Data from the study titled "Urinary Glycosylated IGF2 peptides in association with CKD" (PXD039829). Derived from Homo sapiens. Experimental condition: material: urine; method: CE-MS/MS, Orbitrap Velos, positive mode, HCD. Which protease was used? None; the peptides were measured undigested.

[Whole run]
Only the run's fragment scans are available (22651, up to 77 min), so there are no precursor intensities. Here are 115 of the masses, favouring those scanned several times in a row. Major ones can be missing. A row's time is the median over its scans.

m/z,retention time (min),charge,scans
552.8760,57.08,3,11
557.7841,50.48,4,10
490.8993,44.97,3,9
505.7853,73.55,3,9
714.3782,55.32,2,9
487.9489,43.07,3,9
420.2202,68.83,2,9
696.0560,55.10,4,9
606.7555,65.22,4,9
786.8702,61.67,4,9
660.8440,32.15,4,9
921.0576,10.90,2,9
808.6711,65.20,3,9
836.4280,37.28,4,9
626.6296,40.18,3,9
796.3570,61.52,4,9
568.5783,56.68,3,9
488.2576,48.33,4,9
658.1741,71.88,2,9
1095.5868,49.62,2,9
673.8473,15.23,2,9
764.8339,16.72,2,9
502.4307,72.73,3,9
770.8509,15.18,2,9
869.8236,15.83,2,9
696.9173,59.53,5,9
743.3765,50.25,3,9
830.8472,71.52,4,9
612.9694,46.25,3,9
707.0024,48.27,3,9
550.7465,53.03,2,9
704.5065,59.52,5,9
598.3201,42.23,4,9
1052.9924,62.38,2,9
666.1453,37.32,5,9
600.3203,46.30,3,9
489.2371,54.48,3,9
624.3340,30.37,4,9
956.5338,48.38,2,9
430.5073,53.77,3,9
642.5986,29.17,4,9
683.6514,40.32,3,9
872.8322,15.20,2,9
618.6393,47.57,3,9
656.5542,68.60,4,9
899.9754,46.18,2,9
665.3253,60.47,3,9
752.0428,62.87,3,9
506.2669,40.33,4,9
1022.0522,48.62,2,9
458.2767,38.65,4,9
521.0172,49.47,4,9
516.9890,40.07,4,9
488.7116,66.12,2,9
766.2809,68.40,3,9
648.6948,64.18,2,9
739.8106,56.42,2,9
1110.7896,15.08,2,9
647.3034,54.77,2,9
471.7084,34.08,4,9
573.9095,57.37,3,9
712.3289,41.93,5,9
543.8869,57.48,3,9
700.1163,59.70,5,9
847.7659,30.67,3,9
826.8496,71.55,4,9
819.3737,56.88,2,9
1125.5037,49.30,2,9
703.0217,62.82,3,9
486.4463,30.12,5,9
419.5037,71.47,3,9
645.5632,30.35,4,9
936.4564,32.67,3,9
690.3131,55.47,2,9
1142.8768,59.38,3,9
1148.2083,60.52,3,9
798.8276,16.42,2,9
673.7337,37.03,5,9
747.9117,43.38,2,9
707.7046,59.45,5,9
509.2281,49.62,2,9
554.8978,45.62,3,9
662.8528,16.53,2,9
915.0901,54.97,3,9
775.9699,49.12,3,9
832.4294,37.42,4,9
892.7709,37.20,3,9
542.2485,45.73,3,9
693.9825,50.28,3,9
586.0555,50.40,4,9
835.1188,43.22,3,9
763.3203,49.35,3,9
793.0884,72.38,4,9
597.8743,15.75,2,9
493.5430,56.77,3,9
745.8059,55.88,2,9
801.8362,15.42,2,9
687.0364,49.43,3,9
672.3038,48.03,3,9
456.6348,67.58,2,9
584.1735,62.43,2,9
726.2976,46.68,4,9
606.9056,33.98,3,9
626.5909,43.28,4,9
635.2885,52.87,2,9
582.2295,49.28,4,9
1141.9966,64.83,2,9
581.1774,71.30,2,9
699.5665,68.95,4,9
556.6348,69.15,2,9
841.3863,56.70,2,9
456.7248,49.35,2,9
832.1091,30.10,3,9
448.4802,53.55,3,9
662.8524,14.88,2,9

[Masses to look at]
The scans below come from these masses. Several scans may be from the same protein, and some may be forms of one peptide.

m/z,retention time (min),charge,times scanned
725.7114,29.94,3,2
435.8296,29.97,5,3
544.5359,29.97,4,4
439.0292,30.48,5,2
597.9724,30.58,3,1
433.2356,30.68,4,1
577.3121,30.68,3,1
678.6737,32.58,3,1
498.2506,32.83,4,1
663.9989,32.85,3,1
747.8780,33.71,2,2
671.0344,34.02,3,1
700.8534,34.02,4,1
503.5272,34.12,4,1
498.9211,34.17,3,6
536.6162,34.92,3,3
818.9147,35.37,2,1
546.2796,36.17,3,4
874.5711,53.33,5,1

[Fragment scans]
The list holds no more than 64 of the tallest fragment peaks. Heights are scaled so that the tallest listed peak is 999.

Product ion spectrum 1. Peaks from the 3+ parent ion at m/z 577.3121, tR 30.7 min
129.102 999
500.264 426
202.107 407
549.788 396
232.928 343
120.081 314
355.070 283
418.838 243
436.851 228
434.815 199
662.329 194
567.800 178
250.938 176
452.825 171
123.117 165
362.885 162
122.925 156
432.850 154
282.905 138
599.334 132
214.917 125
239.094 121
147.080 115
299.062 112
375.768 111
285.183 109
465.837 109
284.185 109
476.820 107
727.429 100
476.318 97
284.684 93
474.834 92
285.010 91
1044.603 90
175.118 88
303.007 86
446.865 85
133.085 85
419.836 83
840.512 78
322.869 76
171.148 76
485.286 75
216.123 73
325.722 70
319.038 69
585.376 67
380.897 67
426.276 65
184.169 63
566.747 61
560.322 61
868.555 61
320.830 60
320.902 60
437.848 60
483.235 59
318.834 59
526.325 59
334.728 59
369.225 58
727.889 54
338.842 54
Possible sequences:
1. FKDSAHGFLKVPPRM (99%)
Protein: Serotransferrin (TF, P02787)
Explained peaks: F immonium 120.081; y(3)++ 202.107; y(4)-NH3+ 483.235; y(4)+ 500.264; y(5)+ 599.334; y(6)+ 727.429; y(13)++ 727.889; y(7)+ 840.512; y(9)+ 1044.603

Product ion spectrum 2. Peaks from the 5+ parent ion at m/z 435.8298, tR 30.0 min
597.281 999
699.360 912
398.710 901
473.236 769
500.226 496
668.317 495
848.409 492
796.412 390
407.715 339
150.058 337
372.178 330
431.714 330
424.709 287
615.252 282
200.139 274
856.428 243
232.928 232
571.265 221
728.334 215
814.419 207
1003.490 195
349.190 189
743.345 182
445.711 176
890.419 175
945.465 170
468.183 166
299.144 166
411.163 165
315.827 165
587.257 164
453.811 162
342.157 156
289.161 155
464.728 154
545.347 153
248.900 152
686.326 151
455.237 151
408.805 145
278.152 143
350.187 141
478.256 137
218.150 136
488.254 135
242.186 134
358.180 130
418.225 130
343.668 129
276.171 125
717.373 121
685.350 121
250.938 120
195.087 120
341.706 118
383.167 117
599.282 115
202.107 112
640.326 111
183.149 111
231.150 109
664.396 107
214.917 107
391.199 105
Possible sequences:
1. FKDSAHGFLKVPPRMDAKM (99%)
Protein: Serotransferrin (TF, P02787)
Explained peaks: y(1)+ 150.058; b(2)+ 276.171; y(2)+ 278.152; y(8)+++ 315.827; int(HGF) 342.157; b(6)++ 343.668; y(3)+ 349.190; b(7)++ 372.178; b(3)+ 391.199; int(DSAH) 411.163; y(7)++ 424.709; b(8)++ 445.711; int(HGFL) 455.237; y(8)-NH3++ 464.728; y(8)++ 473.236; int(PRMD) 500.226; int(PRMDA) 571.265; int(PPRMD) 597.281; b(6)-H2O+ 668.317; b(6)+ 686.326; int(PRMDAK) 699.360; b(7)+ 743.345; y(7)+ 848.409; b(8)+ 890.419; y(8)+ 945.465; b(9)+ 1003.490

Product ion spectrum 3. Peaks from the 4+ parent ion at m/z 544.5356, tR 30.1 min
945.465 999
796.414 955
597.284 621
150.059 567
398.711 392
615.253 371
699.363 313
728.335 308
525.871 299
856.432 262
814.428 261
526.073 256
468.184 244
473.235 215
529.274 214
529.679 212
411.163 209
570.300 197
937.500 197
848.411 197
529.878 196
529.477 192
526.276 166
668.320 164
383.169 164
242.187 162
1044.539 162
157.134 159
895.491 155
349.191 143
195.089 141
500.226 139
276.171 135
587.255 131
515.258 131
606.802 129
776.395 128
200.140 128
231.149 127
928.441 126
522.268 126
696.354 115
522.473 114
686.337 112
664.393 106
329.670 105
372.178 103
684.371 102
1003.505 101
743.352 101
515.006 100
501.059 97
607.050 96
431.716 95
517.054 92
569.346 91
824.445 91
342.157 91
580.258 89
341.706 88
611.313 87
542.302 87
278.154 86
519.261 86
The same neutral mass as scan 2, at another charge and at about the same time. The peaks in common include scan 2's b(7)++, b(9)+, y(1)+, y(2)+, y(3)+, y(7)+, y(8)+ and y(8)++.
Possible sequences:
1. FKDSAHGFLKVPPRMDAKM (99%)
Protein: Serotransferrin (TF, P02787)
Explained peaks: y(1)+ 150.059; b(2)+ 276.171; y(2)+ 278.154; int(HGF) 342.157; y(3)+ 349.191; b(7)++ 372.178; int(DSAH) 411.163; y(8)++ 473.235; int(PRMD) 500.226; int(PPRMD) 597.284; b(6)-H2O+ 668.320; b(6)+ 686.337; int(PRMDAK) 699.363; b(7)+ 743.352; y(7)+ 848.411; y(8)-NH3+ 928.441; y(8)+ 945.465; b(9)+ 1003.505; y(9)+ 1044.539

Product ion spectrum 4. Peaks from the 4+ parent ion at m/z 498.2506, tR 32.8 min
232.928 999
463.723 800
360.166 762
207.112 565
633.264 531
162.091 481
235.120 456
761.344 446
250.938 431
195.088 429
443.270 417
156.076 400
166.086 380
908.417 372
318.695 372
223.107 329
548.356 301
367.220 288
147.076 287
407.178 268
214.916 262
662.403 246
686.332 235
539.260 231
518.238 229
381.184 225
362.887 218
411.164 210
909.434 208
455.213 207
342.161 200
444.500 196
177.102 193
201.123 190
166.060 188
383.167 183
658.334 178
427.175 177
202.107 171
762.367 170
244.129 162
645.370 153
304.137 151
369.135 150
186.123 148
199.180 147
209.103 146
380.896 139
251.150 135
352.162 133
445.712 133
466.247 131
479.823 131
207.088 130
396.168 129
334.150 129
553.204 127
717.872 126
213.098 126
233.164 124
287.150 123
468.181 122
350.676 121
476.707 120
Possible sequences:
1. FSSPHGKDLLFKDSAHGF (90%)
Protein: Serotransferrin (TF, P02787)
Explained peaks: y(1)+ 166.086; a(2)+ 207.112; y(2)+ 223.107; y(3)+ 360.166; y(7)++ 381.184; int(DSAH) 411.164; y(8)-H2O++ 445.712; y(5)+ 518.238; y(6)+ 633.264; y(13)++ 717.872; y(7)+ 761.344; y(8)+ 908.417

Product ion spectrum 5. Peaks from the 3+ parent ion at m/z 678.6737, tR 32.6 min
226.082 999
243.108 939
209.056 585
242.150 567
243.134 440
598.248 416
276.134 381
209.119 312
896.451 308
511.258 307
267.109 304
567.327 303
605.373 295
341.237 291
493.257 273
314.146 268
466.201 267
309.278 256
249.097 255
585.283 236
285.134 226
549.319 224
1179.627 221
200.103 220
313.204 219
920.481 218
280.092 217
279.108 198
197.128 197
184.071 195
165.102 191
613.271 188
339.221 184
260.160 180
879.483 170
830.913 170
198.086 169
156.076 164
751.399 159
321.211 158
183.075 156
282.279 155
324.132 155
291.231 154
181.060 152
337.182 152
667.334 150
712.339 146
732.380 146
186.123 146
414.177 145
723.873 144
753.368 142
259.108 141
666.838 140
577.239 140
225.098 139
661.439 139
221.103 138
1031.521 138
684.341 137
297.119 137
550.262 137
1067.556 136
Possible sequences:
1. NQAQEHFGKDKSKEFQL (90%)
Protein: Serotransferrin (TF, P02787)
Explained peaks: b(2)-H2O+ 225.098; b(2)-NH3+ 226.082; y(2)-H2O+ 242.150; b(2)+ 243.108; y(2)-NH3+ 243.134; y(2)+ 260.160; b(3)-NH3+ 297.119; b(3)+ 314.146; int(EHF) 414.177; int(AQEH) 466.201; y(12)-NH3++ 723.873; y(12)++ 732.380; y(6)+ 751.399; y(7)+ 879.483; y(15)++ 896.451; y(10)+ 1179.627

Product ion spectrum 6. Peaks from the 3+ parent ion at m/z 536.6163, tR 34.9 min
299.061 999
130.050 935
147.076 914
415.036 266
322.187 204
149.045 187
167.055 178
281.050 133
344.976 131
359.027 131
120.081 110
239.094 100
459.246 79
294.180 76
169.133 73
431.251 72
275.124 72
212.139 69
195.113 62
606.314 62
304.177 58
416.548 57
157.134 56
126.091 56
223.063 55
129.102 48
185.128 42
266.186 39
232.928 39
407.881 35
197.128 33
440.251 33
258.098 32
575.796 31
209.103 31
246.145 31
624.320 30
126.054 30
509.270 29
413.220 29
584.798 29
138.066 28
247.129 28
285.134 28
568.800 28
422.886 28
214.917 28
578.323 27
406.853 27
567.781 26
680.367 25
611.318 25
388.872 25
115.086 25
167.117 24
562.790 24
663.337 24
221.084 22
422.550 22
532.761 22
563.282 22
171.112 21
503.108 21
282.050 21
Possible sequences:
1. LAHHFGKEFTPPVQ (99%)
Protein: Hemoglobin subunit beta (HBB, P68871) (or a close relative)
Explained peaks: F immonium 120.081; y(1)-NH3+ 130.050; y(1)+ 147.076; a(2)+ 157.134; b(2)-H2O+ 167.117; int(PV-CO) 169.133; b(2)+ 185.128; int(PP) 195.113; int(PV) 197.128; int(AH) 209.103; y(2)+ 246.145; int(HH-CO) 247.129; int(HH) 275.124; int(HF) 285.134; int(PPV) 294.180; b(3)-H2O+ 304.177; b(3)+ 322.187; a(4)+ 431.251; y(4)+ 440.251; b(4)+ 459.246; b(10)-H2O++ 575.796; a(5)+ 578.323; b(10)++ 584.798; b(5)+ 606.314; b(11)-H2O++ 624.320; b(6)+ 663.337

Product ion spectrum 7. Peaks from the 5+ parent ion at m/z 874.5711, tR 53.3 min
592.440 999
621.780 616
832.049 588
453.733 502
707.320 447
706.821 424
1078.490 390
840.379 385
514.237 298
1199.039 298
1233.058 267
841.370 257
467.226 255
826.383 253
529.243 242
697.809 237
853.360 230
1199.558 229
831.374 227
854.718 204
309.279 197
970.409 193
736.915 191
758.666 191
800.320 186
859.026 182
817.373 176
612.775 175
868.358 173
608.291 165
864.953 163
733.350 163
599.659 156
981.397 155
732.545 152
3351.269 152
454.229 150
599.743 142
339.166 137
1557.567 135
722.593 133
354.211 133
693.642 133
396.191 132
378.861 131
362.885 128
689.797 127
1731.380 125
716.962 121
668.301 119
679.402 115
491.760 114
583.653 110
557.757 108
Possible sequences: none found

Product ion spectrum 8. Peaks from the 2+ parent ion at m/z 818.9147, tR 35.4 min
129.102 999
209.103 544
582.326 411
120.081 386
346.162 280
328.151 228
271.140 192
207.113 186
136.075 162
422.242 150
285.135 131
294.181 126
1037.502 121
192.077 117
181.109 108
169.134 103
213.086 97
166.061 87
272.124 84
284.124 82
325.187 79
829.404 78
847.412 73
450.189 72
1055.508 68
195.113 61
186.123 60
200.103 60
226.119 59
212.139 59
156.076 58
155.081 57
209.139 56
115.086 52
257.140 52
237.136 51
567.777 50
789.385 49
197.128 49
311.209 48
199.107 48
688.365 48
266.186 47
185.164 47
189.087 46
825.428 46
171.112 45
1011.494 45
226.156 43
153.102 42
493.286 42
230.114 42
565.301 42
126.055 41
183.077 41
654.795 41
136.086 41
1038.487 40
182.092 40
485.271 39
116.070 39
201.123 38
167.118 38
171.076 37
Possible sequences:
1. AHHFGKEFTPPVQAA (90%)
Protein: Hemoglobin subunit beta (HBB, P68871) (or a close relative)
Explained peaks: F immonium 120.081; a(2)+ 181.109; b(2)+ 209.103; y(3)-H2O+ 271.140; y(3)-NH3+ 272.124; int(PPV) 294.181; int(PVQ) 325.187; b(3)-H2O+ 328.151; b(3)+ 346.162; int(PPVQ) 422.242; y(5)+ 485.271; y(6)-NH3+ 565.301; b(10)-H2O++ 567.777; y(6)+ 582.326; b(7)-H2O+ 789.385; b(9)-H2O+ 1037.502; b(9)-NH3+ 1038.487; b(9)+ 1055.508

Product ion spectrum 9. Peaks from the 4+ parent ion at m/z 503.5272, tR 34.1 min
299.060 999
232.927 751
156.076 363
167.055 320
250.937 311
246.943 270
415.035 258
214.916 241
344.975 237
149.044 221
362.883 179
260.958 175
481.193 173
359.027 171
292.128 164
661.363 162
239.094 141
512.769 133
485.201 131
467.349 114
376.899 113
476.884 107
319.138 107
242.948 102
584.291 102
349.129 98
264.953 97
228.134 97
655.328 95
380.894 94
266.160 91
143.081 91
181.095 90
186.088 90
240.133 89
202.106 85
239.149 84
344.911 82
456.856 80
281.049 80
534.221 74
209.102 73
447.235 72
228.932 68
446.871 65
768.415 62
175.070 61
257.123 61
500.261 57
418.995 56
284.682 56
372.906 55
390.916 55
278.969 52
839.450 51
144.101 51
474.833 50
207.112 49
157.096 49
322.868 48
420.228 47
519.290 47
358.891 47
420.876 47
Possible sequences:
1. AAYQKVVAGVANALAHKYH (90%)
Protein: Hemoglobin subunit beta (HBB, P68871) (or a close relative)
Explained peaks: b(2)+ 143.081; y(1)+ 156.076; y(2)+ 319.138; y(7)++ 420.228; y(3)+ 447.235; y(9)++ 512.769; y(4)+ 584.291; y(5)+ 655.328; b(6)+ 661.363; y(6)+ 768.415; y(7)+ 839.450

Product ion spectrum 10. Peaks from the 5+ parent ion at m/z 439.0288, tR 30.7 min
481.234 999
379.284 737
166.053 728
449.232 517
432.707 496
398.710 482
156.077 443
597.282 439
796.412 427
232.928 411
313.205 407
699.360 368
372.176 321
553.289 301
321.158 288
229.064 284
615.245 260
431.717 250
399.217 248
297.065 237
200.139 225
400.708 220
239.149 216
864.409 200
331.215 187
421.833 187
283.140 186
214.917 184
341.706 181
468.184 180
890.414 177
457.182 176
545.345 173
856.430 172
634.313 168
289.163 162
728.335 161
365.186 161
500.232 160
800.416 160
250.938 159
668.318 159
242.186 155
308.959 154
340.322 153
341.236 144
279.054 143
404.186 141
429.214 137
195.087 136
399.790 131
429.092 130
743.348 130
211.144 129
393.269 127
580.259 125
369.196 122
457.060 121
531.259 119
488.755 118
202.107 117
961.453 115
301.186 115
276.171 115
Compared with scan 3, this peptide measures about 15.99 Da heavier. Shared peaks include scan 3's b(2)+, b(7)+ and b(7)++. Shifted by that mass, divided by the ion's charge: scan 3's y(1)+ to 166.053, y(3)+ to 365.186, y(7)+ to 864.409, y(8)+ to 961.453, y(8)++ to 481.234.
Possible sequences:
1. FKDSAHGFLKVPPRMDAKM[Oxidation] (90%)
Protein: Serotransferrin (TF, P02787)
Explained peaks: y(1)+ 166.053; b(2)+ 276.171; y(3)-CH4SO+ 301.186; y(8)+++ 321.158; y(3)+ 365.186; b(7)++ 372.176; y(7)-CH4SO++ 400.708; y(7)++ 432.707; y(8)-CH4SO++ 449.232; y(8)++ 481.234; int(PRMD) 500.232; b(5)-H2O+ 531.259; int(PPRMD) 597.282; b(6)-H2O+ 668.318; int(PRMDAK) 699.360; b(7)+ 743.348; y(7)+ 864.409; b(8)+ 890.414; y(8)+ 961.453

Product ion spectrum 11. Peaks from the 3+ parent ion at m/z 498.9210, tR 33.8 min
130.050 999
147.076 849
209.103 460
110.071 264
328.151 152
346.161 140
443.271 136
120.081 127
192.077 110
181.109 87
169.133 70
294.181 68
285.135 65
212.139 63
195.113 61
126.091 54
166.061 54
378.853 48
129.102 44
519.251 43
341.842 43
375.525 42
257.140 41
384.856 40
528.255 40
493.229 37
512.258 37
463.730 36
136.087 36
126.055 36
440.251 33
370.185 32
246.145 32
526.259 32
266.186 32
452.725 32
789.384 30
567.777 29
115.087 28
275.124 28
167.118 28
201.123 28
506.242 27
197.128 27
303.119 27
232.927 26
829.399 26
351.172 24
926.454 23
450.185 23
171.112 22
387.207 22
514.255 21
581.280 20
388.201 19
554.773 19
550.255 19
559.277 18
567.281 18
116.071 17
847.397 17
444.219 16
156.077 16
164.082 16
Relative to scan 6, the neutral mass is about 113.09 Da lighter. Shared peaks include that scan's y(1)+, y(2)+ and y(4)+. Moved by the same mass, divided by the ion's charge: that scan's b(3)+ to 209.103 (b(2)+ here), b(4)+ to 346.161 (b(3)+ here), b(5)+ to 493.229 (b(4)+ here), b(6)+ to 550.255 (b(5)+ here), b(10)++ to 528.255 (b(9)++ here).
Possible sequences:
1. AHHFGKEFTPPVQ (99%)
Protein: Hemoglobin subunit beta (HBB, P68871) (or a close relative)
Explained peaks: H immonium 110.071; F immonium 120.081; y(1)-NH3+ 130.050; y(1)+ 147.076; int(PP-CO) 167.118; int(PV-CO) 169.133; a(2)+ 181.109; int(PP) 195.113; int(PV) 197.128; b(2)+ 209.103; y(2)+ 246.145; int(HF-CO) 257.140; int(HH) 275.124; int(HF) 285.135; int(PPV) 294.181; b(3)-H2O+ 328.151; b(3)+ 346.161; y(4)+ 440.251; b(4)+ 493.229; b(9)-H2O++ 519.251; b(9)++ 528.255; b(5)+ 550.255; b(10)-H2O++ 567.777; b(7)-H2O+ 789.384

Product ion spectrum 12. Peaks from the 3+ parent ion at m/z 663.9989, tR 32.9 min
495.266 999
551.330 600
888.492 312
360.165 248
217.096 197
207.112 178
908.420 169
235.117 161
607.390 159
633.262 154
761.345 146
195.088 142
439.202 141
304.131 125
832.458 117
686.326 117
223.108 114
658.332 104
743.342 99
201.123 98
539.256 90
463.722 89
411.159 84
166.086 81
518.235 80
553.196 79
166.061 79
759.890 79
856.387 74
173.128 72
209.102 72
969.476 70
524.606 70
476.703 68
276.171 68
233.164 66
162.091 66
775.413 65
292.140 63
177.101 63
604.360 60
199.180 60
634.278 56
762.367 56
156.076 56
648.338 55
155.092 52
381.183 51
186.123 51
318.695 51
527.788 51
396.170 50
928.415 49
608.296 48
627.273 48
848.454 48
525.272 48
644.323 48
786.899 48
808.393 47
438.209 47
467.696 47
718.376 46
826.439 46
The same neutral mass as scan 4, at another charge and at about the same time. Recurring here: scan 4's y(1)+, y(2)+, y(3)+, y(5)+, y(6)+, y(7)+, y(7)++ and y(8)+.
Possible sequences:
1. FSSPHGKDLLFKDSAHGF (99%)
Protein: Serotransferrin (TF, P02787)
Explained peaks: y(1)+ 166.086; a(2)+ 207.112; b(2)-H2O+ 217.096; y(2)+ 223.108; int(PHG) 292.140; b(3)-H2O+ 304.131; y(3)+ 360.165; y(7)++ 381.183; int(DSAH) 411.159; int(HGKD) 438.209; y(5)+ 518.235; y(6)+ 633.262; precursor-NH3+++ 658.332; y(7)-H2O+ 743.342; y(7)+ 761.345; b(8)+ 856.387; y(8)+ 908.420; b(9)+ 969.476

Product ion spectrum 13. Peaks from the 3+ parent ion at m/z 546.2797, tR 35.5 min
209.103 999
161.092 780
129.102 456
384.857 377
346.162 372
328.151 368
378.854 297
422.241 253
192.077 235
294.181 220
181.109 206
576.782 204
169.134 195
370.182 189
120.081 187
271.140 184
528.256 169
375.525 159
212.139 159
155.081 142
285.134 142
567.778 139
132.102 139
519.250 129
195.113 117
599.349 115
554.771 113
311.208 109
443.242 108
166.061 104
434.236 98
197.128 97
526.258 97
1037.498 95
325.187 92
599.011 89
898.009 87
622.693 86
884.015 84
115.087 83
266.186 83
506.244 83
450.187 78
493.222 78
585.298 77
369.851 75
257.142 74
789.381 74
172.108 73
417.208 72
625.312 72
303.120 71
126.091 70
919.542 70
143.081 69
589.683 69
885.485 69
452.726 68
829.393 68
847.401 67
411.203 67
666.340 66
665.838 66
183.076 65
Compared with scan 11, the neutral mass is about 142.08 Da heavier. The peaks in common include that scan's b(2)+, b(3)+ and b(9)++.
Possible sequences:
1. AHHFGKEFTPPVQAA (99%)
Protein: Hemoglobin subunit beta (HBB, P68871) (or a close relative)
Explained peaks: F immonium 120.081; y(2)-H2O+ 143.081; y(2)+ 161.092; int(PV-CO) 169.134; a(2)+ 181.109; int(PP) 195.113; int(PV) 197.128; b(2)+ 209.103; int(HF-CO) 257.142; y(3)-H2O+ 271.140; int(HF) 285.134; int(PPV) 294.181; int(PVQ) 325.187; b(3)-H2O+ 328.151; b(3)+ 346.162; int(PPVQ) 422.241; b(9)-H2O++ 519.250; b(9)++ 528.256; b(10)-H2O++ 567.778; b(10)++ 576.782; b(11)++ 625.312; b(12)-H2O++ 665.838; y(7)-NH3+ 666.340; b(7)-H2O+ 789.381; b(9)-H2O+ 1037.498

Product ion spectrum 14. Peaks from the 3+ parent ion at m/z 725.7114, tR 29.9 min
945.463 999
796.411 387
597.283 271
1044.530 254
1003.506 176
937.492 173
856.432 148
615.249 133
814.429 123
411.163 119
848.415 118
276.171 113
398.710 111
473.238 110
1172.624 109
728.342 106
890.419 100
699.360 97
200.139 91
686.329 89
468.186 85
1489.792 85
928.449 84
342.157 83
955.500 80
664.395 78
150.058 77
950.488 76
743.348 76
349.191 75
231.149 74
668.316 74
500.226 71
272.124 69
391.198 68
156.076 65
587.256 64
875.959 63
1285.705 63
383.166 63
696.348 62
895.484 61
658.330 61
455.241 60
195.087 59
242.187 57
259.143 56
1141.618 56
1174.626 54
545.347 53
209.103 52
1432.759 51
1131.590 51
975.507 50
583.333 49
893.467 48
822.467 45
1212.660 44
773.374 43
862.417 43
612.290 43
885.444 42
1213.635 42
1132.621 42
Same neutral mass as scan 2, in a different charge state and at about the same time. Shared peaks include scan 2's b(7)+, b(8)+, b(9)+, y(1)+, y(3)+, y(7)+, y(8)+ and y(8)++.
Possible sequences:
1. FKDSAHGFLKVPPRMDAKM (99%)
Protein: Serotransferrin (TF, P02787)
Explained peaks: y(1)+ 150.058; int(HG) 195.087; int(AK) 200.139; int(AH) 209.103; int(LK) 242.187; b(2)-NH3+ 259.143; b(2)+ 276.171; int(HGF) 342.157; y(3)+ 349.191; b(3)+ 391.198; int(DSAH) 411.163; int(HGFL) 455.241; y(8)++ 473.238; int(PRMD) 500.226; int(PPRMD) 597.283; a(6)+ 658.330; b(6)-H2O+ 668.316; b(6)+ 686.329; int(PRMDAK) 699.360; b(7)+ 743.348; y(7)+ 848.415; a(8)+ 862.417; b(8)+ 890.419; y(8)-NH3+ 928.449; y(8)+ 945.463; y(17)++ 950.488; a(9)+ 975.507; b(9)+ 1003.506; y(9)+ 1044.530; b(10)+ 1131.590; y(10)+ 1172.624; b(11)-H2O+ 1212.660; b(11)-NH3+ 1213.635; y(11)+ 1285.705; y(12)+ 1432.759; y(13)+ 1489.792

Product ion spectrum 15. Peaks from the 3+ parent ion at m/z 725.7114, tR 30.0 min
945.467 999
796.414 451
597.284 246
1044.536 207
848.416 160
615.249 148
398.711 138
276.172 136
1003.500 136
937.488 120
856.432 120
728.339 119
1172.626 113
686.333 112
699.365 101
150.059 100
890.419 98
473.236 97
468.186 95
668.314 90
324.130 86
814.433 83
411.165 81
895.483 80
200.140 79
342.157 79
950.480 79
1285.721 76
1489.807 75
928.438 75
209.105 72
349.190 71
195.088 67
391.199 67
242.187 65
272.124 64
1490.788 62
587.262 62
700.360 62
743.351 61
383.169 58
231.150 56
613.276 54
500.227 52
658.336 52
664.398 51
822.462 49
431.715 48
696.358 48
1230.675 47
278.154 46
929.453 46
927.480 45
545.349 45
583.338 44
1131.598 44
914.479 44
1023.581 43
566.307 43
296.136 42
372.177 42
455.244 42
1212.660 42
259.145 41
Same precursor as scan 14 and at about the same time. The peaks in common include that scan's y(7)+, y(8)+, y(8)++, y(9)+, y(10)+, y(11)+, y(13)+ and y(17)++.
Possible sequences:
1. FKDSAHGFLKVPPRMDAKM (99%)
Protein: Serotransferrin (TF, P02787)
Explained peaks: y(1)+ 150.059; int(HG) 195.088; int(AK) 200.140; int(AH) 209.105; int(LK) 242.187; b(2)-NH3+ 259.145; b(2)+ 276.172; y(2)+ 278.154; int(SAH) 296.136; int(HGF) 342.157; y(3)+ 349.190; b(7)++ 372.177; b(3)+ 391.199; int(DSAH) 411.165; int(HGFL) 455.244; y(8)++ 473.236; int(PRMD) 500.227; b(10)++ 566.307; int(PPRMD) 597.284; a(6)+ 658.336; b(6)-H2O+ 668.314; b(6)+ 686.333; int(PRMDAK) 699.365; b(7)+ 743.351; y(7)+ 848.416; b(8)+ 890.419; y(8)-NH3+ 928.438; y(8)+ 945.467; y(17)++ 950.480; b(9)+ 1003.500; y(9)+ 1044.536; b(10)+ 1131.598; y(10)+ 1172.626; b(11)-H2O+ 1212.660; b(11)+ 1230.675; y(11)+ 1285.721; y(13)+ 1489.807

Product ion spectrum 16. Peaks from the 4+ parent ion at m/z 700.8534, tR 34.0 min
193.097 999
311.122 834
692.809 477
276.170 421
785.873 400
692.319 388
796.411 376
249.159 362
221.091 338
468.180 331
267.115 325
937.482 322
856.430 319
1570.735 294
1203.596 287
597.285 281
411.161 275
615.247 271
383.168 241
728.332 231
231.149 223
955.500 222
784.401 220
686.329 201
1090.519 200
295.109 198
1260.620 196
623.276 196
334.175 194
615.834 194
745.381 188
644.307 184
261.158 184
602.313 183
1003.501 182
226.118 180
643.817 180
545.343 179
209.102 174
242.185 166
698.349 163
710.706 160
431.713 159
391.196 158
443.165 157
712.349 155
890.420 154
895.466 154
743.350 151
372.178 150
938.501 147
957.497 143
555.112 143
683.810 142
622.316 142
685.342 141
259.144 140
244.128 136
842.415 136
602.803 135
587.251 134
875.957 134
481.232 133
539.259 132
Relative to scan 3, the neutral mass is about 625.27 Da heavier. The peaks in common include that scan's b(2)+, b(6)+, b(7)+, b(7)++ and b(9)+. Moved by the same mass, divided by the ion's charge: scan 3's y(8)+ to 1570.735 (y(13)+ here), y(8)++ to 785.873 (y(13)++ here).
Possible sequences:
1. FKDSAHGFLKVPPRMDAKMYLGYE (90%)
Protein: Serotransferrin (TF, P02787)
Explained peaks: b(2)-NH3+ 259.144; b(2)+ 276.170; y(2)+ 311.122; int(YLG) 334.175; b(7)++ 372.178; b(3)+ 391.196; int(DSAH) 411.161; y(4)+ 481.232; int(PPRMD) 597.285; b(11)++ 615.834; b(6)+ 686.329; y(12)-H2O++ 728.332; b(7)+ 743.350; y(13)++ 785.873; y(22)+++ 842.415; b(8)+ 890.420; b(9)+ 1003.501; y(13)+ 1570.735

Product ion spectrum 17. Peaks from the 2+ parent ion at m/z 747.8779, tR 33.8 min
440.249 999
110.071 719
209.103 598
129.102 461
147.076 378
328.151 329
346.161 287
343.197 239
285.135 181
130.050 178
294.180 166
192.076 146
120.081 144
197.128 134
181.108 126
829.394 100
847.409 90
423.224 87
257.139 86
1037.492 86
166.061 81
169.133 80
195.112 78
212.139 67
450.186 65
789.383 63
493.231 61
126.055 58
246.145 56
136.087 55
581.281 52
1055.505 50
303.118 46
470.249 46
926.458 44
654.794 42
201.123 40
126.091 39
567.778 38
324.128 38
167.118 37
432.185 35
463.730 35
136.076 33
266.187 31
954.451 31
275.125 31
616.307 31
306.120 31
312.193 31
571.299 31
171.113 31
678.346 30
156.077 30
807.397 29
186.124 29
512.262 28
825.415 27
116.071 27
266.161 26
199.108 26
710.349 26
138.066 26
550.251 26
Same neutral mass as scan 11, at another charge and at about the same time. Shared peaks include that scan's b(2)+, b(3)+, b(4)+, b(5)+, y(1)+, y(2)+ and y(4)+.
Possible sequences:
1. AHHFGKEFTPPVQ (99%)
Protein: Hemoglobin subunit beta (HBB, P68871) (or a close relative)
Explained peaks: H immonium 110.071; F immonium 120.081; y(1)-NH3+ 130.050; y(1)+ 147.076; int(PP-CO) 167.118; int(PV-CO) 169.133; int(TP-CO) 171.113; a(2)+ 181.108; int(GK) 186.124; int(PP) 195.112; int(PV) 197.128; int(TP) 199.108; b(2)+ 209.103; y(2)+ 246.145; int(HF-CO) 257.139; int(HH) 275.125; int(HF) 285.135; int(PPV) 294.180; b(3)-H2O+ 328.151; y(3)+ 343.197; b(3)+ 346.161; y(4)-NH3+ 423.224; y(4)+ 440.249; int(HFGK) 470.249; b(4)+ 493.231; b(5)+ 550.251; b(10)-H2O++ 567.778; b(11)-H2O++ 616.307; b(6)+ 678.346; b(7)-H2O+ 789.383; a(8)+ 926.458; b(8)+ 954.451; b(9)-H2O+ 1037.492; b(9)+ 1055.505

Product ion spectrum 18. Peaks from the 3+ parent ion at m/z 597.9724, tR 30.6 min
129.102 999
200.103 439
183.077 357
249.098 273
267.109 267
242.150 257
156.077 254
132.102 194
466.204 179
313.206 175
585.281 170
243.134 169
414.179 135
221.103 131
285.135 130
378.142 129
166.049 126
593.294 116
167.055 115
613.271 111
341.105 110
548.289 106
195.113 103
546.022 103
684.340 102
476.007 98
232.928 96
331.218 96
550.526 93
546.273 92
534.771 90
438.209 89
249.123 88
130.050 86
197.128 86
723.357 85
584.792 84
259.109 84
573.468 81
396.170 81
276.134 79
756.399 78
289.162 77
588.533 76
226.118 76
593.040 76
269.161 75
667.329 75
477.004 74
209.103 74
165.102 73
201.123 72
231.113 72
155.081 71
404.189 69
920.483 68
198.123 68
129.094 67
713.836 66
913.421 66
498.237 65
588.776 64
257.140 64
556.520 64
Possible sequences:
1. AQEHFGKDKSKEFQL (90%)
Protein: Serotransferrin (TF, P02787)
Explained peaks: y(1)+ 132.102; b(2)-NH3+ 183.077; b(2)+ 200.103; y(2)-H2O+ 242.150; y(2)-NH3+ 243.134; a(4)+ 438.209; b(4)+ 466.204; a(5)+ 585.281; b(5)+ 613.271; b(12)-H2O++ 684.340; b(8)+ 913.421

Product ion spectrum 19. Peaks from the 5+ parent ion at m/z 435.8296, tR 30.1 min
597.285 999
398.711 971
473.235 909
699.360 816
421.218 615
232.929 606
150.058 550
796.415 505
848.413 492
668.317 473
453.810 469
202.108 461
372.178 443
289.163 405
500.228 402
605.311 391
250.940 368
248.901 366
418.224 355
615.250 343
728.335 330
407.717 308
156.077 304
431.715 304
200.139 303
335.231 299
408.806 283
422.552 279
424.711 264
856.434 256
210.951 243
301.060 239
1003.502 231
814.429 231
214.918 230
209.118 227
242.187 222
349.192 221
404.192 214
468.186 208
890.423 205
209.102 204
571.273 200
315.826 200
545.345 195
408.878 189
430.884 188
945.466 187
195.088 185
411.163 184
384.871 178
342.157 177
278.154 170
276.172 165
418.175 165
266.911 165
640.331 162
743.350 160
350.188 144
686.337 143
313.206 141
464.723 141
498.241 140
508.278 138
The same neutral mass as scan 14, in a different charge state and at about the same time. The peaks in common include scan 14's b(7)+, b(8)+, b(9)+, y(1)+, y(3)+, y(7)+, y(8)+ and y(8)++.
Possible sequences:
1. FKDSAHGFLKVPPRMDAKM (99%)
Protein: Serotransferrin (TF, P02787)
Explained peaks: y(1)+ 150.058; b(2)+ 276.172; y(2)+ 278.154; y(8)+++ 315.826; int(HGF) 342.157; y(3)+ 349.192; b(7)++ 372.178; int(DSAH) 411.163; y(7)++ 424.711; y(8)-NH3++ 464.723; y(8)++ 473.235; int(PRMD) 500.228; int(PPRMD) 597.285; b(6)-H2O+ 668.317; int(PRMDAK) 699.360; b(7)+ 743.350; y(7)+ 848.413; b(8)+ 890.423; y(8)+ 945.466; b(9)+ 1003.502

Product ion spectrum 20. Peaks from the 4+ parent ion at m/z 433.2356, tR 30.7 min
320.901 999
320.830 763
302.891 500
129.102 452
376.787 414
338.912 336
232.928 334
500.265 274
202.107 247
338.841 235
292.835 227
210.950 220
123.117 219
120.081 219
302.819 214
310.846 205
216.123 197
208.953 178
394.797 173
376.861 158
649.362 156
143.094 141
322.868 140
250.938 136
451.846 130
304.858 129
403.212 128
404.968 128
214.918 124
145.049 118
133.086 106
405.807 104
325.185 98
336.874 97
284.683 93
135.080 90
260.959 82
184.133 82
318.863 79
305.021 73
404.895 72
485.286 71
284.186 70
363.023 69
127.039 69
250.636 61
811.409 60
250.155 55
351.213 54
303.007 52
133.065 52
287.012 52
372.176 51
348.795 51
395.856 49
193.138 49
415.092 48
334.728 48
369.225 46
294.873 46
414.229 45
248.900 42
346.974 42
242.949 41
Compared with scan 19, the neutral mass is about 445.20 Da lighter. Shared peaks include scan 19's b(7)++. Moved by the same mass, divided by the ion's charge: that scan's y(7)+ to 403.212 (y(3)+ here), y(7)++ to 202.107 (y(3)++ here), y(8)+ to 500.265 (y(4)+ here), y(8)++ to 250.636 (y(4)++ here).
Possible sequences:
1. FKDSAHGFLKVPPRM (60%)
Protein: Serotransferrin (TF, P02787), if the peptide is right
Explained peaks: F immonium 120.081; y(3)++ 202.107; y(4)++ 250.636; b(7)++ 372.176; y(3)+ 403.212; y(4)+ 500.265

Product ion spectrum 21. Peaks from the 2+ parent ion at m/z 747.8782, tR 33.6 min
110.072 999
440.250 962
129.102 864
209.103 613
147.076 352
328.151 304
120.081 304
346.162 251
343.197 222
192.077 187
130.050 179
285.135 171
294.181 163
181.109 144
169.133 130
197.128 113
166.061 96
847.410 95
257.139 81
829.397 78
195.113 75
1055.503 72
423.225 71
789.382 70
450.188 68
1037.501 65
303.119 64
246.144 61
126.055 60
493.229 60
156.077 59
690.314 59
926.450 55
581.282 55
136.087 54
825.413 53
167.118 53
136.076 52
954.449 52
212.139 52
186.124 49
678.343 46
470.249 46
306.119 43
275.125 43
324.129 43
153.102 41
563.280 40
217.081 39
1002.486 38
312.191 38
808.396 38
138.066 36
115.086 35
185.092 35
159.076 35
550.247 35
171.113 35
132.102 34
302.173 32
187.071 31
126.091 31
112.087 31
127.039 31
Same precursor as scan 17 and at about the same time. Shared peaks include scan 17's b(5)+, b(6)+, b(8)+, b(9)+, y(1)+, y(2)+, y(3)+ and y(4)+.
Possible sequences:
1. AHHFGKEFTPPVQ (99%)
Protein: Hemoglobin subunit beta (HBB, P68871) (or a close relative)
Explained peaks: H immonium 110.072; F immonium 120.081; y(1)-NH3+ 130.050; y(1)+ 147.076; int(PP-CO) 167.118; int(PV-CO) 169.133; a(2)+ 181.109; int(GK) 186.124; int(PP) 195.113; int(PV) 197.128; b(2)+ 209.103; y(2)+ 246.144; int(HF-CO) 257.139; int(HH) 275.125; int(HF) 285.135; int(PPV) 294.181; b(3)-H2O+ 328.151; y(3)+ 343.197; b(3)+ 346.162; y(4)-NH3+ 423.225; y(4)+ 440.250; int(HFGK) 470.249; b(4)+ 493.229; b(5)+ 550.247; b(6)+ 678.343; b(7)-H2O+ 789.382; b(8)+ 954.449; b(9)-H2O+ 1037.501; b(9)+ 1055.503

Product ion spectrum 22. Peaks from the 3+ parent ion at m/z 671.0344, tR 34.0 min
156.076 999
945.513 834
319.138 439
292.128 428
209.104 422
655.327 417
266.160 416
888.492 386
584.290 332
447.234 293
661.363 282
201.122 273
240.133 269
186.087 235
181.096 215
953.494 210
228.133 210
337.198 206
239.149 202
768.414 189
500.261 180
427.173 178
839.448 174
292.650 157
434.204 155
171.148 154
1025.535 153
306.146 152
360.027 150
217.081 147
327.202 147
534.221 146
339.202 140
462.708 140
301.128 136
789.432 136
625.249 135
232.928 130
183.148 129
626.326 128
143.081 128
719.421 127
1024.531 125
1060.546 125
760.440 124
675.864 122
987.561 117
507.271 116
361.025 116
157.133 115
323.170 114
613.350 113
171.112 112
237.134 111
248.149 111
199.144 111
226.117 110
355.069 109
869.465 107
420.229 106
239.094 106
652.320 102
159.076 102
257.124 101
The same neutral mass as scan 9, at another charge and at about the same time. Recurring here: that scan's y(1)+, y(2)+, y(3)+, y(4)+, y(5)+, y(6)+, y(7)+ and y(7)++.
Possible sequences:
1. AAYQKVVAGVANALAHKYH (99%)
Protein: Hemoglobin subunit beta (HBB, P68871) (or a close relative)
Explained peaks: b(2)+ 143.081; y(1)+ 156.076; int(VAG) 228.133; int(ANA) 257.124; y(4)++ 292.650; y(2)-H2O+ 301.128; b(3)+ 306.146; y(2)+ 319.138; int(VVAG) 327.202; int(AHK) 337.198; y(7)++ 420.229; b(4)+ 434.204; y(3)+ 447.234; int(AHKY) 500.261; y(4)+ 584.290; y(12)++ 626.326; y(5)+ 655.327; b(6)+ 661.363; y(13)++ 675.864; b(7)+ 760.440; y(6)+ 768.414; y(7)+ 839.448; b(9)+ 888.492; y(8)+ 953.494; b(10)+ 987.561; y(9)+ 1024.531; y(9)+ 13C 1025.535

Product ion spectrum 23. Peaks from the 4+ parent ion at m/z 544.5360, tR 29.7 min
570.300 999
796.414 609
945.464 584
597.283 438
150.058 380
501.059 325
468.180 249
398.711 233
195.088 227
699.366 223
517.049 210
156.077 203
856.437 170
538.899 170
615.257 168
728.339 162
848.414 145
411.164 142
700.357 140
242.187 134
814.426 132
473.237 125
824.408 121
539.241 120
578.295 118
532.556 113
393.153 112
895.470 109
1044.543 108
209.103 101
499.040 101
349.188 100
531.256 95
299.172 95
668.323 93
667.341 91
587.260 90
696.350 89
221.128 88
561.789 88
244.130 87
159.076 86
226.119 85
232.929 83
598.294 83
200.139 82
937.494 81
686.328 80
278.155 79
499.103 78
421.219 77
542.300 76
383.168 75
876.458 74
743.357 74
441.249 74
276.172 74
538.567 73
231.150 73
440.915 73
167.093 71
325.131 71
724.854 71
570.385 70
The same precursor as scan 3 and at about the same time. Recurring here: scan 3's b(7)+, y(1)+, y(2)+, y(3)+, y(7)+, y(8)+, y(8)++ and y(9)+.
Possible sequences:
1. FKDSAHGFLKVPPRMDAKM (99%)
Protein: Serotransferrin (TF, P02787)
Explained peaks: y(1)+ 150.058; b(2)+ 276.172; y(2)+ 278.155; y(3)+ 349.188; int(DSAH) 411.164; y(8)++ 473.237; b(5)-H2O+ 531.256; y(10)-NH3++ 578.295; int(PPRMD) 597.283; b(6)-H2O+ 668.323; b(6)+ 686.328; int(PRMDAK) 699.366; b(7)+ 743.357; y(7)+ 848.414; y(8)+ 945.464; y(9)+ 1044.543

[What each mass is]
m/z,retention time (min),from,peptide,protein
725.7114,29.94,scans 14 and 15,FKDSAHGFLKVPPRMDAKM,TF
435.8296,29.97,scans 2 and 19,FKDSAHGFLKVPPRMDAKM,TF
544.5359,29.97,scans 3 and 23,FKDSAHGFLKVPPRMDAKM,TF
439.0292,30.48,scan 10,FKDSAHGFLKVPPRMDAKM[Oxidation],TF
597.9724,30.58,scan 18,AQEHFGKDKSKEFQL,TF
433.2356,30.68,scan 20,FKDSAHGFLKVPPRM (uncertain),"TF, if the peptide is right"
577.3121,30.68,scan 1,FKDSAHGFLKVPPRM,TF
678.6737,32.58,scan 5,NQAQEHFGKDKSKEFQL,TF
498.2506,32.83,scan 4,FSSPHGKDLLFKDSAHGF,TF
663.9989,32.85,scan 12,FSSPHGKDLLFKDSAHGF,TF
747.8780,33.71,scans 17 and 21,AHHFGKEFTPPVQ,HBB (or a close relative)
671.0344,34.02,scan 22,AAYQKVVAGVANALAHKYH,HBB (or a close relative)
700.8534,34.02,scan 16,FKDSAHGFLKVPPRMDAKMYLGYE,TF
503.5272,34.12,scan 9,AAYQKVVAGVANALAHKYH,HBB (or a close relative)
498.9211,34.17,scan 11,AHHFGKEFTPPVQ,HBB (or a close relative)
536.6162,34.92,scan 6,LAHHFGKEFTPPVQ,HBB (or a close relative)
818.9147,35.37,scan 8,AHHFGKEFTPPVQAA,HBB (or a close relative)
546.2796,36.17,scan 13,AHHFGKEFTPPVQAA,HBB (or a close relative)
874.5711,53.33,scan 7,unknown,-

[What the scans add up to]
- Scans 1, 2, 3, 4, 5, 10, 12, 14, 15, 16, 18, 19 and 23: 6 peptides of Serotransferrin (TF, P02787). These scans cover residues 287-337 of its 698 residues. Scan 20 may belong here too.
- Scans 6, 8, 9, 11, 13, 17, 21 and 22: 4 peptides of Hemoglobin subunit beta (HBB, P68871). These scans cover residues 115-147 of its 147 residues. 1 of the peptides could also come from a close relative.